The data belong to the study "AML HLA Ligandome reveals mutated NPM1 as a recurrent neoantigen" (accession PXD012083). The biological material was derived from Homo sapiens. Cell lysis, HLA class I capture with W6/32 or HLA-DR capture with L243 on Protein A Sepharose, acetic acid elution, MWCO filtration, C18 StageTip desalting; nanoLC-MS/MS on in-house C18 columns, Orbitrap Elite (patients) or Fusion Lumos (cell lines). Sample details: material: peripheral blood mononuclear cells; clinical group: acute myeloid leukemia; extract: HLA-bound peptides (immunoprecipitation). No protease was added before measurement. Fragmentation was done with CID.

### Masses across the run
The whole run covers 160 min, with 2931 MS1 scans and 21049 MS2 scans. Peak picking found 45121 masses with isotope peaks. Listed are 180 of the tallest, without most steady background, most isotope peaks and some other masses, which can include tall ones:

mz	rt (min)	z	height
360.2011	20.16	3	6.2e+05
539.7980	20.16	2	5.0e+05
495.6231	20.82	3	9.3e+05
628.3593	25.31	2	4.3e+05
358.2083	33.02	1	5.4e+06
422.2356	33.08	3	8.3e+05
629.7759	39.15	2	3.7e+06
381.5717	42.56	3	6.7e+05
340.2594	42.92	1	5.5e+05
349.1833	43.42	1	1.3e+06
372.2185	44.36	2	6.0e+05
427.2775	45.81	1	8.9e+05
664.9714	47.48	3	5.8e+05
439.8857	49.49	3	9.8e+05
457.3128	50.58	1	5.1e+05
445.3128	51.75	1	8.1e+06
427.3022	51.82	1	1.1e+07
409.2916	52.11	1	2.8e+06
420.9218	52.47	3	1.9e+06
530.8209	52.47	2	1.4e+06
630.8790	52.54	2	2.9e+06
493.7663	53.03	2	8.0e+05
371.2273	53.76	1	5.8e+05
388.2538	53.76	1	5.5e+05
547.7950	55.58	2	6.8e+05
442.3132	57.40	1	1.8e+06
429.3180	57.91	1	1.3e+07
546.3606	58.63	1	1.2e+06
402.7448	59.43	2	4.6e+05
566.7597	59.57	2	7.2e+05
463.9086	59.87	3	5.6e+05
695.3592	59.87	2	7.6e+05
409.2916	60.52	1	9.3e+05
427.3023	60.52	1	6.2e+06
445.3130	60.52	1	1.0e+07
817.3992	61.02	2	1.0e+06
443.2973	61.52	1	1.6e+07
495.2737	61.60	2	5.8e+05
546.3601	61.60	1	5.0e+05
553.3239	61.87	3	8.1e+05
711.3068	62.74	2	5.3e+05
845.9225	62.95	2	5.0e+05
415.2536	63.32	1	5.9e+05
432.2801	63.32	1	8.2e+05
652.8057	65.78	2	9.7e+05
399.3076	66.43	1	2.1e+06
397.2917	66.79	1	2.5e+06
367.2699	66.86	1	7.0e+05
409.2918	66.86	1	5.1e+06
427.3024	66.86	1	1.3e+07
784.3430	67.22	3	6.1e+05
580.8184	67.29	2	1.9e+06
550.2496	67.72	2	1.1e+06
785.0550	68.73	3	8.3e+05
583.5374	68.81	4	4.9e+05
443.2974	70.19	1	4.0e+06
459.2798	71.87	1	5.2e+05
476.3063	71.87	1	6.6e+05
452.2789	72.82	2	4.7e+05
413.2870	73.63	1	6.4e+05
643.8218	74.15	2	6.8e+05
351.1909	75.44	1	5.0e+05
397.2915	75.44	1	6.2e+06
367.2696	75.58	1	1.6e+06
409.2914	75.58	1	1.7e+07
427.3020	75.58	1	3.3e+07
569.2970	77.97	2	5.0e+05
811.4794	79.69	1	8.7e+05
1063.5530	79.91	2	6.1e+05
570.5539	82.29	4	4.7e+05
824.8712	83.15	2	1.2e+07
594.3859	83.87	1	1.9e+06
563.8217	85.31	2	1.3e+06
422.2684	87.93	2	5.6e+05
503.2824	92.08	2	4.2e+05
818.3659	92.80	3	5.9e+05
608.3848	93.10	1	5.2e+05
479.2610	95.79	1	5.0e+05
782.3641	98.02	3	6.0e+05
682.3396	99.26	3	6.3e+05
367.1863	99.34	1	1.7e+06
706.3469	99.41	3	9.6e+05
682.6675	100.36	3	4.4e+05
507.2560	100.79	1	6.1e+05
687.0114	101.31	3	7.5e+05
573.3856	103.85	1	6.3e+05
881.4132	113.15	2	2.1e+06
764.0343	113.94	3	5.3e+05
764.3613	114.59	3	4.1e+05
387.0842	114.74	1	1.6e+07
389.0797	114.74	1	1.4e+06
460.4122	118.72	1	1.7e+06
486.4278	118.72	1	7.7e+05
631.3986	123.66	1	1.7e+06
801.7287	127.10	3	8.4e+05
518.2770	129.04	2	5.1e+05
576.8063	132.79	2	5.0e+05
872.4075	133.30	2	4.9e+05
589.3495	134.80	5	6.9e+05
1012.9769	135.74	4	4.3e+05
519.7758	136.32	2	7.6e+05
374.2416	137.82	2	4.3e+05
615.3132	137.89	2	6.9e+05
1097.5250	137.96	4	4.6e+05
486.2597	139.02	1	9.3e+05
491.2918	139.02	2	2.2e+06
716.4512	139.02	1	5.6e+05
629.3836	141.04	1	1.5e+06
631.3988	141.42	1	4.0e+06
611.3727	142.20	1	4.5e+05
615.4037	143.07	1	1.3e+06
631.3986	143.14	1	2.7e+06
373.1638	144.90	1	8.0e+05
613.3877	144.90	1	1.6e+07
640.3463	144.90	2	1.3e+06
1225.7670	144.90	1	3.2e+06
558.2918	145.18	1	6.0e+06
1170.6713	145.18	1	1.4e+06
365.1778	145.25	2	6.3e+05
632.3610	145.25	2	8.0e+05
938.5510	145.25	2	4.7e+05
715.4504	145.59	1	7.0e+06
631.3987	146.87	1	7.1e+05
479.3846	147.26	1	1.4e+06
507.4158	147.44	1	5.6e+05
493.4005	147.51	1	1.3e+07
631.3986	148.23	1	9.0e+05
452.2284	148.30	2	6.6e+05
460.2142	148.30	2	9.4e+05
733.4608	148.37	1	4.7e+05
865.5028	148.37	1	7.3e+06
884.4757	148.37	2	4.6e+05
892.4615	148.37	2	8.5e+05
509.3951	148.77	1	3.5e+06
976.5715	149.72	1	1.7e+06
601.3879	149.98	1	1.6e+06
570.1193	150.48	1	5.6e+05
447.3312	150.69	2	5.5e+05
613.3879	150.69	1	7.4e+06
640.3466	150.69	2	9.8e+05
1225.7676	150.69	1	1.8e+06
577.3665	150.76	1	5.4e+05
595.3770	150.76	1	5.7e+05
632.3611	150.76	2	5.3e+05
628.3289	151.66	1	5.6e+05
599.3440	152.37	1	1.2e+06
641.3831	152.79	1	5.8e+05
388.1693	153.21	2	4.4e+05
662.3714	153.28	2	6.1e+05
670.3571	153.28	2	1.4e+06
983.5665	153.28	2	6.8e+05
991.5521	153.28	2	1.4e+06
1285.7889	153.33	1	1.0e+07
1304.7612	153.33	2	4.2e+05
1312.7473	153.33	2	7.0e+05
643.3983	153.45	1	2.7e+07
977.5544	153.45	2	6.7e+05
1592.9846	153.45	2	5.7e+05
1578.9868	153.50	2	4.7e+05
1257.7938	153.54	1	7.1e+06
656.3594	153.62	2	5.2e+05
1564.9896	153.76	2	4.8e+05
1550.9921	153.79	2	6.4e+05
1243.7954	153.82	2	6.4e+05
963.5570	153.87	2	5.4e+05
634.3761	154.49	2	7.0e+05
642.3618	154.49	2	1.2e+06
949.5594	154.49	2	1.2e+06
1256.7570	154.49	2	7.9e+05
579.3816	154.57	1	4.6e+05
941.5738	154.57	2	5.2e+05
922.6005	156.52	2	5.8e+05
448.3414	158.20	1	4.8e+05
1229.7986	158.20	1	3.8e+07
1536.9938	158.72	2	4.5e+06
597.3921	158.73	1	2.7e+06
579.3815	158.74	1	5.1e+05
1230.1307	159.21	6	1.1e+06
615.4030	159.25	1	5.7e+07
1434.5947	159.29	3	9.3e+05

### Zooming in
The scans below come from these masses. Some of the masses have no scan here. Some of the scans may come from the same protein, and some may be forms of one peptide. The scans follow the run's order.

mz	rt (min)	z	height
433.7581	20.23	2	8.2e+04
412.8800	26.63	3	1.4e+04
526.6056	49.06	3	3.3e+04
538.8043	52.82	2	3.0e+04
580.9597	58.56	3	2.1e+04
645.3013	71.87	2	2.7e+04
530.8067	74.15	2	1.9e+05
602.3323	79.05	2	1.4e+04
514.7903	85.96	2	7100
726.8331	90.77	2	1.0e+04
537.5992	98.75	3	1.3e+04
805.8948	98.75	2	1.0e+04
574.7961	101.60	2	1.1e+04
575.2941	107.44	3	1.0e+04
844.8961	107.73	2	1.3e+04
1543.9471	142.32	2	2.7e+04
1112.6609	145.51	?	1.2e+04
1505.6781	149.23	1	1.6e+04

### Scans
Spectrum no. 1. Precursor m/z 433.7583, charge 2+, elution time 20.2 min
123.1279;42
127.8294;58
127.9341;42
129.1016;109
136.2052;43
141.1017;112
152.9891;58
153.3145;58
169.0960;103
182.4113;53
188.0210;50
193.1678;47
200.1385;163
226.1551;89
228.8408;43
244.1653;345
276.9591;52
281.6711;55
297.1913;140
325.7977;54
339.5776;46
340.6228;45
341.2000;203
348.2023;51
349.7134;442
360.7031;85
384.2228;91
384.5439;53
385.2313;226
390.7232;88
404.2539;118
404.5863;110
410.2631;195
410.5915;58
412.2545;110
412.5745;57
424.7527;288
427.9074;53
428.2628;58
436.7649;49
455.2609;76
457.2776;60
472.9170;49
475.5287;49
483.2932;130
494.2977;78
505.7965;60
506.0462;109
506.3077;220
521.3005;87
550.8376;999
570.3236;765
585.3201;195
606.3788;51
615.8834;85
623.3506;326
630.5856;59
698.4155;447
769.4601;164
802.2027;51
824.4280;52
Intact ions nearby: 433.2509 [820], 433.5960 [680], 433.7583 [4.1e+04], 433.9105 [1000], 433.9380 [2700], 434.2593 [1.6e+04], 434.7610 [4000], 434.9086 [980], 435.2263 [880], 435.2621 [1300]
Peptide: PAKSAPAPK (confident, 99%)
Protein: Histone H2B type 1-H (H2BC9, Q93079) (or a close relative)
Fragment matches: y1-H2O (129.1016) | a2 (141.1017) | b2 (169.0960) | AK internal (200.1385) | y2-H2O (226.1551) | y2 (244.1653) | b3 (297.1913) | y7-NH3 2+ (341.2000) | y7 2+ (349.7134) | b8 2+ (360.7031) | b4 (384.2228) | y8 2+ (385.2313) | y4 (412.2545) | precursor-H2O 2+ (424.7527) | b5 (455.2609) | y5 (483.2932) | y6 (570.3236) | b7 (623.3506) | y7 (698.4155) | y8 (769.4601)

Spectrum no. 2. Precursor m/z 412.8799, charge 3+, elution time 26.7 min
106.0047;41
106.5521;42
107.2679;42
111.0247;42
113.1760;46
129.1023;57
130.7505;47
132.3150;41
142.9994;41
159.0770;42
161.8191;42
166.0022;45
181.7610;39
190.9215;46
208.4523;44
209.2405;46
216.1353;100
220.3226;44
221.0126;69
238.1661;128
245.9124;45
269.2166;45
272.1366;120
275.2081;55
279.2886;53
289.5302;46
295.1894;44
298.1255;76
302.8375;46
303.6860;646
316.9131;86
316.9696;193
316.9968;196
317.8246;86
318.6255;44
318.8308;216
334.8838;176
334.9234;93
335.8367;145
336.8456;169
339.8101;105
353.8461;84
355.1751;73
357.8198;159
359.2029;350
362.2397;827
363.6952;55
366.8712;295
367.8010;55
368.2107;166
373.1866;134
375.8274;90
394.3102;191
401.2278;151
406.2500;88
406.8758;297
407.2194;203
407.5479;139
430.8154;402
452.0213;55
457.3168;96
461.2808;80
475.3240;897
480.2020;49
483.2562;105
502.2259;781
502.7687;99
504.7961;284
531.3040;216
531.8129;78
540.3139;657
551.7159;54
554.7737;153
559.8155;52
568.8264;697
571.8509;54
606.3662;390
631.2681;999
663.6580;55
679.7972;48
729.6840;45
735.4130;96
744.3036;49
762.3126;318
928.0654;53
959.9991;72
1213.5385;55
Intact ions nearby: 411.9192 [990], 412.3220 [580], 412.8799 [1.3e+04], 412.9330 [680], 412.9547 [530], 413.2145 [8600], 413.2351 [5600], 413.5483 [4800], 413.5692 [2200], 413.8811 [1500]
Peptide: RDTEEMLSKK (confident, 99%)
Protein: Charged multivesicular body protein 4b (CHMP4B, Q9H444)
Fragment matches: y1-H2O (129.1023) | SK internal (216.1353) | y4 2+ (238.1661) | b2 (272.1366) | y2 (275.2081) | y5 2+ (303.6860) | b3-H2O (355.1751) | y6-H2O 2+ (359.2029) | y3 (362.2397) | y6 2+ (368.2107) | b3 (373.1866) | precursor-H2O 3+ (406.8758) | y4-H2O (457.3168) | y4 (475.3240) | y8 2+ (483.2562) | b4 (502.2259) | y5 (606.3662) | b5 (631.2681) | y6 (735.4130) | b6-H2O (744.3036) | b6 (762.3126)

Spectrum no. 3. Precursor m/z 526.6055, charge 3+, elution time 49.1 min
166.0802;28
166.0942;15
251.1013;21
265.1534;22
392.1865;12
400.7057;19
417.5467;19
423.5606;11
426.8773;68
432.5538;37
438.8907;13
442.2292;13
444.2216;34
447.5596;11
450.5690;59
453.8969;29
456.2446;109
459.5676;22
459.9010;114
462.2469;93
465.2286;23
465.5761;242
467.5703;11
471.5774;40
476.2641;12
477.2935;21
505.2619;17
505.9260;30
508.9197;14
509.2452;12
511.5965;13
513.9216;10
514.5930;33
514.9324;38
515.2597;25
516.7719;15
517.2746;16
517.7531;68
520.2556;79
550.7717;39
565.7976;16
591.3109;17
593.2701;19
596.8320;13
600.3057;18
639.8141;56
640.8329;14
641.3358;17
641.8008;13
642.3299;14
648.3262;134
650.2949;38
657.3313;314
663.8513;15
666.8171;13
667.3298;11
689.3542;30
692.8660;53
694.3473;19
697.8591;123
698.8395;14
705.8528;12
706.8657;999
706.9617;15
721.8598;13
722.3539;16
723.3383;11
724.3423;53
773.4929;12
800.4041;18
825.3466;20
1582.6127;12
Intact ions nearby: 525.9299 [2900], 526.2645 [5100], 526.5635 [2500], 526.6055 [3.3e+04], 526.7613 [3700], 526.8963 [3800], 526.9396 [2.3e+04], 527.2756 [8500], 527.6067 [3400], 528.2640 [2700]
Peptide: EAGERRKGTDVNVF (fairly confident, 90%)
Protein: Annexin A1 (ANXA1, P04083)
Fragment matches: y2 (265.1534) | b10 2+ (550.7717) | b11-H2O 2+ (591.3109) | b11 2+ (600.3057) | b12-H2O 2+ (648.3262) | b12 2+ (657.3313) | y12 2+ (689.3542) | y6 (694.3473) | b13-H2O 2+ (697.8591) | b13 2+ (706.8657)

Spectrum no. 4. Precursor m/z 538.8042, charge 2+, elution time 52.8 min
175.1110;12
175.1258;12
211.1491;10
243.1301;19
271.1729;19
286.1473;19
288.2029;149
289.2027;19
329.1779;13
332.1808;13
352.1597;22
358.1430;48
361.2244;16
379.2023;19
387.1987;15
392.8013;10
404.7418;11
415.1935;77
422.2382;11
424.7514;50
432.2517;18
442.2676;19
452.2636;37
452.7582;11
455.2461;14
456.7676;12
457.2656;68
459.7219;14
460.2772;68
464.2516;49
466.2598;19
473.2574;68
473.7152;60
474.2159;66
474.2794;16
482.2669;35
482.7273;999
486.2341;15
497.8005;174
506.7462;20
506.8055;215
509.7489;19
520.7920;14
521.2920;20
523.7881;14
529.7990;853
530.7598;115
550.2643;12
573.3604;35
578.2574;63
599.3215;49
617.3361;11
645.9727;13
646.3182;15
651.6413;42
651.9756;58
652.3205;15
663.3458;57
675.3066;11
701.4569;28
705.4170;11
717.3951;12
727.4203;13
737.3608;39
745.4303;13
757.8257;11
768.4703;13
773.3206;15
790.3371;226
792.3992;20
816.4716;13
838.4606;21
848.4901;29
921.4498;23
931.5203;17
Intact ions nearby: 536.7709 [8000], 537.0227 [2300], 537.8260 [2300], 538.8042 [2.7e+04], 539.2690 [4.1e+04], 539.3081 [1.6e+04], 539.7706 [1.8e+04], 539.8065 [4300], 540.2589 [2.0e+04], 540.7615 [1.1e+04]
Peptide: EVM[Oxidation]KIKAEI (confident, 99%)
Protein: Uncharacterized protein KIAA1143 (KIAA1143, Q96AT1)
Fragment matches: y2-H2O (243.1301) | y3 (332.1808) | b3-H2O (358.1430) | y7 2+ (424.7514) | y4-H2O (442.2676) | y4 (460.2772) | b8-H2O 2+ (464.2516) | b8 2+ (473.2574) | y8 2+ (474.2794) | b4-H2O (486.2341) | precursor-CH4SO 2+ (506.8055) | precursor-H2O 2+ (529.7990) | y5 (573.3604) | b5-H2O (599.3215) | b5 (617.3361) | y6 (701.4569) | b6-H2O (727.4203) | b6 (745.4303) | b7 (816.4716) | y7 (848.4901)

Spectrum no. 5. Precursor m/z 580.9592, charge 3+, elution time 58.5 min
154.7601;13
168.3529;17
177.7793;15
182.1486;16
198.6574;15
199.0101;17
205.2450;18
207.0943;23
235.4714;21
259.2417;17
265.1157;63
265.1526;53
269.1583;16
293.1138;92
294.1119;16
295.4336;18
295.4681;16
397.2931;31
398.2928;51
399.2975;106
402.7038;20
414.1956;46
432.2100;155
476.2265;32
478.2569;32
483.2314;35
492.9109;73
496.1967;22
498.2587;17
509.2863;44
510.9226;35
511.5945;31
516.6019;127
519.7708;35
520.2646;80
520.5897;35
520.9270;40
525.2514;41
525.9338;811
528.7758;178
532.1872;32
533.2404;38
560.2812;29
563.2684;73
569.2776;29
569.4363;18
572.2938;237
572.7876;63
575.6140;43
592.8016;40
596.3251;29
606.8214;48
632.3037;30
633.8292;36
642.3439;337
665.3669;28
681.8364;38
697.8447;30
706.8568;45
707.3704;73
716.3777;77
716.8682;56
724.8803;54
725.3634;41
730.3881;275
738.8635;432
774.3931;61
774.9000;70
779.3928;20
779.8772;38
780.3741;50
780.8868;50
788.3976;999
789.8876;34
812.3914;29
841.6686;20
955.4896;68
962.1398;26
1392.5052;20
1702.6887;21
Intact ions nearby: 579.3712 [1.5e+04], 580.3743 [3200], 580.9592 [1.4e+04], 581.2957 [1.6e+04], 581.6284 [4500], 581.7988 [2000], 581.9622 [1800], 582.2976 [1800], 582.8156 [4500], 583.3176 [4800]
Against scan 3, the neutral mass is about 163.06 Da heavier. The peaks in common include scan 3's y2. Shifted by that mass, divided by the ion's charge: scan 3's b10 2+ to 632.3037 (b11 2+ here), b11 2+ to 681.8364 (b12 2+ here), b12 2+ to 738.8635 (b13 2+ here), b13 2+ to 788.3976 (b14 2+ here).
Peptide: YEAGERRKGTDVNVF (fairly confident, 90%)
Protein: Annexin A1 (ANXA1, P04083)
Fragment matches: a2 (265.1157) | y2 (265.1526) | b2 (293.1138) | y4 (478.2569) | y9-H2O 2+ (509.2863) | y10 2+ (596.3251) | b11 2+ (632.3037) | b12 2+ (681.8364) | y13-NH3 2+ (716.3777) | y13 2+ (724.8803) | b13 2+ (738.8635) | b14-H2O 2+ (779.3928) | b14-NH3 2+ (779.8772) | b14-NH3 2+ isotope (780.3741) | y14-NH3 2+ (780.8868) | b14 2+ (788.3976)

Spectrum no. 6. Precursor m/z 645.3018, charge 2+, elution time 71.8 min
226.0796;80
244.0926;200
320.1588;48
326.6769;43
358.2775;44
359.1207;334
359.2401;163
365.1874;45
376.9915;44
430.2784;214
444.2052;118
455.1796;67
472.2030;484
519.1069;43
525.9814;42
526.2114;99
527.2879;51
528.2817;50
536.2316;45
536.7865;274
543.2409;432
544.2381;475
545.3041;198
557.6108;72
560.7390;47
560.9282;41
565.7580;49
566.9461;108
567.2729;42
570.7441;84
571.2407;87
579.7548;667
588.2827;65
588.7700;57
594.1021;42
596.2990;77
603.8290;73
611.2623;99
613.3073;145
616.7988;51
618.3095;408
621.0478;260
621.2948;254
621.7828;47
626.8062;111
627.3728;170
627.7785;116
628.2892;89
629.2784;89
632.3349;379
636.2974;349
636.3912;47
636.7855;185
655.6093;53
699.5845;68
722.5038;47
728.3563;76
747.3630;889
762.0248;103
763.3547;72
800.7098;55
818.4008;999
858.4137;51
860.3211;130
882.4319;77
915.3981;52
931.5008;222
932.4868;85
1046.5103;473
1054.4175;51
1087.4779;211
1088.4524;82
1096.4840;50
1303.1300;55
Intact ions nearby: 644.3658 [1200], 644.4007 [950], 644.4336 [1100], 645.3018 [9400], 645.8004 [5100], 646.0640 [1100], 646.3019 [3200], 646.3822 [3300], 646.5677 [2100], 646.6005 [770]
Peptide: NEDLADSDARAL (confident, 99%)
Protein: Annexin A1 (ANXA1, P04083)
Fragment matches: b2-H2O (226.0796) | b2 (244.0926) | b3 (359.1207) | y3 (359.2401) | y4 (430.2784) | b4-NH3 (455.1796) | b4 (472.2030) | b5-NH3 (526.2114) | y5-H2O (527.2879) | y5-NH3 (528.2817) | b5 (543.2409) | b10 2+ (544.2381) | y5 (545.3041) | b11-H2O 2+ (570.7441) | b11-NH3 2+ (571.2407) | b11 2+ (579.7548) | y11 2+ (588.2827) | y6 (632.3349) | precursor-H2O 2+ (636.2974) | precursor-NH3 2+ (636.7855) | y7 (747.3630) | y8 (818.4008) | b8 (860.3211) | y10 (1046.5103)

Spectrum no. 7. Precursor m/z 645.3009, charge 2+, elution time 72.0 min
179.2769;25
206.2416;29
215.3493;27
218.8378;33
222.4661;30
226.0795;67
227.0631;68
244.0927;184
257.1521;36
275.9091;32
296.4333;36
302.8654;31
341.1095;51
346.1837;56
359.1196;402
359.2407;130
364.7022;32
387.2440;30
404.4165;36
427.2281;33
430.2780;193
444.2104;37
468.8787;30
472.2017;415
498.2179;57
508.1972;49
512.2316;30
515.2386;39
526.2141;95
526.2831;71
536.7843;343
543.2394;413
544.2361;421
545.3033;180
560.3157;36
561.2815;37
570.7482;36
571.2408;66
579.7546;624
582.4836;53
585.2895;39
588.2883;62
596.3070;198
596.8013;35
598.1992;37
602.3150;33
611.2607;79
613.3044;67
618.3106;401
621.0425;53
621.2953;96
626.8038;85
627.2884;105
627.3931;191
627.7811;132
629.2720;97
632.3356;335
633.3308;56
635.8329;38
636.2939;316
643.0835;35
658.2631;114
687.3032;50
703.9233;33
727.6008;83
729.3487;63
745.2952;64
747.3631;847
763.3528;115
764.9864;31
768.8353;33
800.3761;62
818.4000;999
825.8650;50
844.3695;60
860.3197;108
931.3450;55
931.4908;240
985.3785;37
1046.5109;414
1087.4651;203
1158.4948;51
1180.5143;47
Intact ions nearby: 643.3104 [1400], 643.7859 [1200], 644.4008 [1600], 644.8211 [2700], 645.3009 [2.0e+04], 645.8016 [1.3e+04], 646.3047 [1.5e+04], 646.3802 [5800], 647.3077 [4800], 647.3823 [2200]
Same precursor as scan 6 and at about the same time. Recurring here: scan 6's b11 2+, y3, y4, y5, y6, y7, y8 and y10.
Peptide: NEDLADSDARAL (confident, 99%)
Protein: Annexin A1 (ANXA1, P04083)
Fragment matches: b2-H2O (226.0795) | b2-NH3 (227.0631) | b2 (244.0927) | b3-H2O (341.1095) | b3 (359.1196) | y3 (359.2407) | y4 (430.2780) | a4 (444.2104) | b4 (472.2017) | b5-NH3 (526.2141) | b5 (543.2394) | b10 2+ (544.2361) | y5 (545.3033) | b11-H2O 2+ (570.7482) | b11-NH3 2+ (571.2408) | b11 2+ (579.7546) | y6 (632.3356) | precursor-H2O 2+ (636.2939) | b6 (658.2631) | y7-H2O (729.3487) | b7 (745.2952) | y7 (747.3631) | y8 (818.4000) | b8 (860.3197) | y9 (931.4908) | y10 (1046.5109) | b10 (1087.4651) | b11 (1158.4948)

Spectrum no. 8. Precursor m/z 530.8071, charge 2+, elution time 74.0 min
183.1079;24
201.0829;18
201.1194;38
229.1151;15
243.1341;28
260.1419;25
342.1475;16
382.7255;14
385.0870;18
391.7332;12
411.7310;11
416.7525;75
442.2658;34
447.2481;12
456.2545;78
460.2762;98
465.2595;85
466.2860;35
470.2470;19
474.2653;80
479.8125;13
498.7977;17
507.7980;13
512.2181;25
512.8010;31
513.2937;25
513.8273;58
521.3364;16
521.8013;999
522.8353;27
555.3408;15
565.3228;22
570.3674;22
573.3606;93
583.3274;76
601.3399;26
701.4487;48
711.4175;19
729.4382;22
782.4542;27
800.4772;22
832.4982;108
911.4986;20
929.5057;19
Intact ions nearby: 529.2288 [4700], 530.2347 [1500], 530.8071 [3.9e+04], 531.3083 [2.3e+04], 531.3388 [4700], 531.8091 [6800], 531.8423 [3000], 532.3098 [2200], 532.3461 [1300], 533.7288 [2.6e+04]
Against scan 4, this peptide measures about 15.99 Da lighter. The peaks in common include scan 4's y4, y5 and y6. Shifted by that mass, divided by the ion's charge: scan 4's b5 to 601.3399, b6 to 729.4382, b7 to 800.4772, b8 2+ to 465.2595, y7 to 832.4982.
Peptide: EVMKIKAEI (confident, 99%)
Protein: Uncharacterized protein KIAA1143 (KIAA1143, Q96AT1)
Fragment matches: a2 (201.1194) | b2 (229.1151) | y2-H2O (243.1341) | MK internal (260.1419) | b3-H2O (342.1475) | b7-H2O 2+ (391.7332) | y7 2+ (416.7525) | y4-H2O (442.2658) | b8-H2O 2+ (456.2545) | y4 (460.2762) | b8 2+ (465.2595) | y8 2+ (466.2860) | b4-H2O (470.2470) | precursor-H2O 2+ (521.8013) | y5-H2O (555.3408) | y5 (573.3606) | b5-H2O (583.3274) | b5 (601.3399) | y6 (701.4487) | b6-H2O (711.4175) | b6 (729.4382) | b7-H2O (782.4542) | b7 (800.4772) | y7 (832.4982) | b8-H2O (911.4986) | b8 (929.5057)

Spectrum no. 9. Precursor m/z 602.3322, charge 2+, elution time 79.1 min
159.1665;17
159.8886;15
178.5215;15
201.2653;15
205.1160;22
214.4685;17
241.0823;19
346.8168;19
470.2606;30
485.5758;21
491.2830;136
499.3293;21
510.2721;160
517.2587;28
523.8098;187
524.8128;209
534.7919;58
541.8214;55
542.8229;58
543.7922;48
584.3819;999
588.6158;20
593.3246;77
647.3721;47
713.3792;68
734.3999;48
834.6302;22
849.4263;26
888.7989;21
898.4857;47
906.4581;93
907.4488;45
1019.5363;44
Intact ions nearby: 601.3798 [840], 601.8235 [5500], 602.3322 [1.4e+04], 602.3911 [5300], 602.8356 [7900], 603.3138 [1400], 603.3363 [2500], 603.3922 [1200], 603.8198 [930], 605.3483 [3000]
Peptide: LALGDSGVGKTSV (confident, 99%)
Protein: Ras-related protein Rab-27A (RAB27A, P51159)
Fragment matches: y2 (205.1160) | b5 (470.2606) | y5 (491.2830) | y11 2+ (510.2721) | b12-H2O 2+ (534.7919) | b12 2+ (543.7922) | precursor-H2O 2+ (593.3246) | y7 (647.3721) | b8 (713.3792) | y8 (734.3999) | y9 (849.4263) | b10 (898.4857) | y10 (906.4581) | y11 (1019.5363)

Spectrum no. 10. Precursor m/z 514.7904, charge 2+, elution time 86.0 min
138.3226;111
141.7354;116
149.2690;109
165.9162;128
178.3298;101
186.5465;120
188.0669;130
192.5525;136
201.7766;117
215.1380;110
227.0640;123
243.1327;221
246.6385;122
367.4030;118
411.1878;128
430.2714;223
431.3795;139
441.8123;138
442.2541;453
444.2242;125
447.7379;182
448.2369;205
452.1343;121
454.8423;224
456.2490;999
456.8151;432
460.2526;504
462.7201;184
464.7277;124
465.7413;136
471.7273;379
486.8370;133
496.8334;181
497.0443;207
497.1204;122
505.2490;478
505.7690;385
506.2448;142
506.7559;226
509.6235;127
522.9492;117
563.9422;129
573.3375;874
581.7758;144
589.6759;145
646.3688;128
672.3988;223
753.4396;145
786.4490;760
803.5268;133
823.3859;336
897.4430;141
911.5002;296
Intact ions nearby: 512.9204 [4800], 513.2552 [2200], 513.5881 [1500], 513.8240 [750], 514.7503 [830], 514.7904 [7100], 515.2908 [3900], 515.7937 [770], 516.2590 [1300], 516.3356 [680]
Peptide: LENVIRDAV (fairly confident, 90%)
Protein: Histone H4 (H4C1, P62805)
Fragment matches: a2 (215.1380) | b2 (243.1327) | b8-NH3 2+ (447.7379) | b8-NH3 2+ isotope (448.2369) | b4 (456.2490) | y4 (460.2526) | y5 (573.3375) | y6 (672.3988) | y7 (786.4490) | b8 (911.5002)

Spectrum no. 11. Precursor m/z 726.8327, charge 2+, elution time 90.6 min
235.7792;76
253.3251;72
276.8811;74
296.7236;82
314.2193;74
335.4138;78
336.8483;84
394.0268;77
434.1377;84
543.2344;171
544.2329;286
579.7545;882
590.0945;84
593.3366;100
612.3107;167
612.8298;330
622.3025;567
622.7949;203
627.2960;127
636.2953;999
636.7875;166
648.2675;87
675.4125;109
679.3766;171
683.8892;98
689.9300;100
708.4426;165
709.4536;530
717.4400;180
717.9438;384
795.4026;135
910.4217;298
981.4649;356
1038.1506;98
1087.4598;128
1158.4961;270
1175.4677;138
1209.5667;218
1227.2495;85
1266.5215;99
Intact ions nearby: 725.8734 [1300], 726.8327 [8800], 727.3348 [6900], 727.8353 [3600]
Compared with scan 6, this peptide measures about 163.06 Da heavier. The peaks in common include that scan's b5, b10 2+ and b11 2+. Shifted by that mass: that scan's y4 to 593.3366 (y5 here), y6 to 795.4026 (y7 here), y7 to 910.4217 (y8 here), y8 to 981.4649 (y9 here), y10 to 1209.5667 (y11 here).
Peptide: NEDLADSDARALY (confident, 99%)
Protein: Annexin A1 (ANXA1, P04083)
Fragment matches: b5 (543.2344) | b10 2+ (544.2329) | b11 2+ (579.7545) | y5 (593.3366) | b12 2+ (636.2953) | y7 (795.4026) | y8 (910.4217) | y9 (981.4649) | b10 (1087.4598) | b11 (1158.4961) | y11 (1209.5667)

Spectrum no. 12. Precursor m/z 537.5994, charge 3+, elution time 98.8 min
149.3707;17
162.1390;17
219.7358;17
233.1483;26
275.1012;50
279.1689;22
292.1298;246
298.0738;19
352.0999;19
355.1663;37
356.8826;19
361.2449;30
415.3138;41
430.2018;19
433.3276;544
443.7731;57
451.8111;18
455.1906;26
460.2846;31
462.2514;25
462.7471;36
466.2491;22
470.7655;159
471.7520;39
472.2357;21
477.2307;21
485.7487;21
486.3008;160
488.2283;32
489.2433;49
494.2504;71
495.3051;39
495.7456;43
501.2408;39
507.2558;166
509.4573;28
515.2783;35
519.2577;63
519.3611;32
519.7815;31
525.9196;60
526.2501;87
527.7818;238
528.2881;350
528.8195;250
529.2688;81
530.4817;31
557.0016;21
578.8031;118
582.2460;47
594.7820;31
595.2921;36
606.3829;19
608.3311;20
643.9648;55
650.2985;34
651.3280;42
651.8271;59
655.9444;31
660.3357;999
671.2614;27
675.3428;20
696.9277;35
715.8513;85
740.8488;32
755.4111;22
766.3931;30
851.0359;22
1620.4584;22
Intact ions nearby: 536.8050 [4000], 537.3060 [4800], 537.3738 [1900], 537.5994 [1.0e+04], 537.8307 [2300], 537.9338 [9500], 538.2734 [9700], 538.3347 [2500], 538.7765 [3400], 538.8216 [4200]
Peptide: YQYTDGKFNSKFI (confident, 99%)
Protein: Ras-related protein Rab-27A (RAB27A, P51159)
Fragment matches: b2-NH3 (275.1012) | y2 (279.1689) | b2 (292.1298) | b3 (455.1906) | y8-NH3 2+ (462.2514) | y8 2+ (470.7655) | y9 2+ (528.2881) | y10 2+ (578.8031) | y5 (608.3311) | y11-H2O 2+ (651.3280) | y11-NH3 2+ (651.8271) | y11 2+ (660.3357) | b5 (671.2614) | y12-NH3 2+ (715.8513) | y6 (755.4111)

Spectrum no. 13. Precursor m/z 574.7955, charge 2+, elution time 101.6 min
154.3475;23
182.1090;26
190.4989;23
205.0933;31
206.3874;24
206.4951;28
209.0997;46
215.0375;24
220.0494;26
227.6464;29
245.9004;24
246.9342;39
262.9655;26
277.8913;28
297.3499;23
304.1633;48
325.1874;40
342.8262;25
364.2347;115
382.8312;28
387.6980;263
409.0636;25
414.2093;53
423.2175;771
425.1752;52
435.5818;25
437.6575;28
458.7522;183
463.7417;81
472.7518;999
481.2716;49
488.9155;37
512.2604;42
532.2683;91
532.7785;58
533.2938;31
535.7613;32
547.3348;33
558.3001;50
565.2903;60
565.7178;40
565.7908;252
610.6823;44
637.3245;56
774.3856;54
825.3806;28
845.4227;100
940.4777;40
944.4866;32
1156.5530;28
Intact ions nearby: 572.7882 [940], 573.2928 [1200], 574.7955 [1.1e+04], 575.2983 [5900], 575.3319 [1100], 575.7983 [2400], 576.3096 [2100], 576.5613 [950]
Peptide: HATDVLHAVW (confident, 99%)
Protein: cGMP-inhibited 3',5'-cyclic phosphodiesterase 3A (PDE3A, Q14432) (or a close relative)
Fragment matches: y1 (205.0933) | b2 (209.0997) | y2 (304.1633) | b7 2+ (387.6980) | b8-H2O 2+ (414.2093) | b8 2+ (423.2175) | b4 (425.1752) | b9-H2O 2+ (463.7417) | b9 2+ (472.7518) | y4 (512.2604) | precursor-H2O 2+ (565.7908) | b6 (637.3245) | b7 (774.3856) | b8 (845.4227) | y8 (940.4777) | b9 (944.4866)

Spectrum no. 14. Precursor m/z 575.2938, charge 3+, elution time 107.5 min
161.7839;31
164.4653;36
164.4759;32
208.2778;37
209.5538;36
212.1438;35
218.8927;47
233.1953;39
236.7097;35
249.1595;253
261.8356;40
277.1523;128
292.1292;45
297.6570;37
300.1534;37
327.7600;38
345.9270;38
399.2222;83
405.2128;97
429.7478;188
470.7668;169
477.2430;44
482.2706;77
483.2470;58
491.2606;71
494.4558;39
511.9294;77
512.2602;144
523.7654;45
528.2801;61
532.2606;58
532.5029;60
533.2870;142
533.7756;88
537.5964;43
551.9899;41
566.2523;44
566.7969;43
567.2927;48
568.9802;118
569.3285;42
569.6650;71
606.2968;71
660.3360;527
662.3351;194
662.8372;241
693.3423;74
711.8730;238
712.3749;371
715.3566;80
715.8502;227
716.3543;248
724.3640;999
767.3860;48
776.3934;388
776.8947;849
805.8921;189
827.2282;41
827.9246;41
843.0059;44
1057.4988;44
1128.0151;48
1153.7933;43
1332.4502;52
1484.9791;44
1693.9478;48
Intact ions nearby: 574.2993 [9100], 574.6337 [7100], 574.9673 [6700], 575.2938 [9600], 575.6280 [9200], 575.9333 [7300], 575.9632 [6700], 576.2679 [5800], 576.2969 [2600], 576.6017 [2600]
Against scan 12, this peptide measures about 113.08 Da heavier. The peaks in common include that scan's y8 2+, y9 2+ and y11 2+. Moved by the same mass: that scan's b2 to 405.2128 (b3 here).
Peptide: LYQYTDGKFNSKFI (fairly confident, 90%)
Protein: Ras-related protein Rab-27A (RAB27A, P51159)
Fragment matches: a2 (249.1595) | b2 (277.1523) | b3 (405.2128) | y8 2+ (470.7668) | KFNS internal (477.2430) | y12 3+ (483.2470) | y9 2+ (528.2801) | y13 3+ (537.5964) | y11 2+ (660.3360) | y12-H2O 2+ (715.3566) | y12-NH3 2+ (715.8502) | y12-NH3 2+ isotope (716.3543) | y12 2+ (724.3640) | y13 2+ (805.8921)

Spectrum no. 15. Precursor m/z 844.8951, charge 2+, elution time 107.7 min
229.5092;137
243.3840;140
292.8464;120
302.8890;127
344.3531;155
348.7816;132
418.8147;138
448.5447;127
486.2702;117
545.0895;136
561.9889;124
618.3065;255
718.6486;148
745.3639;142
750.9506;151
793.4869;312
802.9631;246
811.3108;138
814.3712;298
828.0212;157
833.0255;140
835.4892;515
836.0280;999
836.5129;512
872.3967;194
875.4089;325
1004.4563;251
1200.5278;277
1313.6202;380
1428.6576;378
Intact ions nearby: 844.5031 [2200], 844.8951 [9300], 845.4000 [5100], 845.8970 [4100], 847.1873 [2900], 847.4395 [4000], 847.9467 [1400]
Peptide: AELEELEQEELDKN (fairly confident, 90%)
Protein: Charged multivesicular body protein 4b (CHMP4B, Q9H444)
Fragment matches: y5 (618.3065) | b7 (814.3712) | y7 (875.4089) | y8 (1004.4563) | b10 (1200.5278) | b11 (1313.6202) | b12 (1428.6576)

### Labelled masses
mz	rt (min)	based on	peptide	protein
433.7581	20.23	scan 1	PAKSAPAPK	H2BC9 (or a close relative)
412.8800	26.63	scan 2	RDTEEMLSKK	CHMP4B
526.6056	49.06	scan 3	EAGERRKGTDVNVF	ANXA1
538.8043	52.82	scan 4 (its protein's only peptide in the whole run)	EVM[Oxidation]KIKAEI	KIAA1143 (rests on one peptide)
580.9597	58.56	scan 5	YEAGERRKGTDVNVF	ANXA1
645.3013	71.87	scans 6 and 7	NEDLADSDARAL	ANXA1
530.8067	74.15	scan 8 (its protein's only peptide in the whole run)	EVMKIKAEI	KIAA1143 (rests on one peptide)
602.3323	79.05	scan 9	LALGDSGVGKTSV	RAB27A
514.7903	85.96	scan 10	LENVIRDAV	H4C1
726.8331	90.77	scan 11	NEDLADSDARALY	ANXA1
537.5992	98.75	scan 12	YQYTDGKFNSKFI	RAB27A
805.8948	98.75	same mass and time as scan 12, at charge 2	YQYTDGKFNSKFI	RAB27A
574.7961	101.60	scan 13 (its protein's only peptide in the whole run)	HATDVLHAVW	PDE3A (or a close relative) (rests on one peptide)
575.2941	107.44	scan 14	LYQYTDGKFNSKFI	RAB27A
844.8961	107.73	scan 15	AELEELEQEELDKN	CHMP4B
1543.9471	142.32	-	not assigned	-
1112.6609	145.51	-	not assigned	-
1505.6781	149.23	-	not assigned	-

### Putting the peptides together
- Scans 2 and 15: 2 peptides of Charged multivesicular body protein 4b (CHMP4B, Q9H444). These scans cover residues 30-39 and 166-179 of its 224 residues.
- Scans 3, 5, 6, 7 and 11: 4 peptides of Annexin A1 (ANXA1, P04083). These scans cover residues 195-221 of its 346 residues.
- Scans 9, 12 and 14: 3 peptides of Ras-related protein Rab-27A (RAB27A, P51159). These scans cover residues 13-39 of its 221 residues.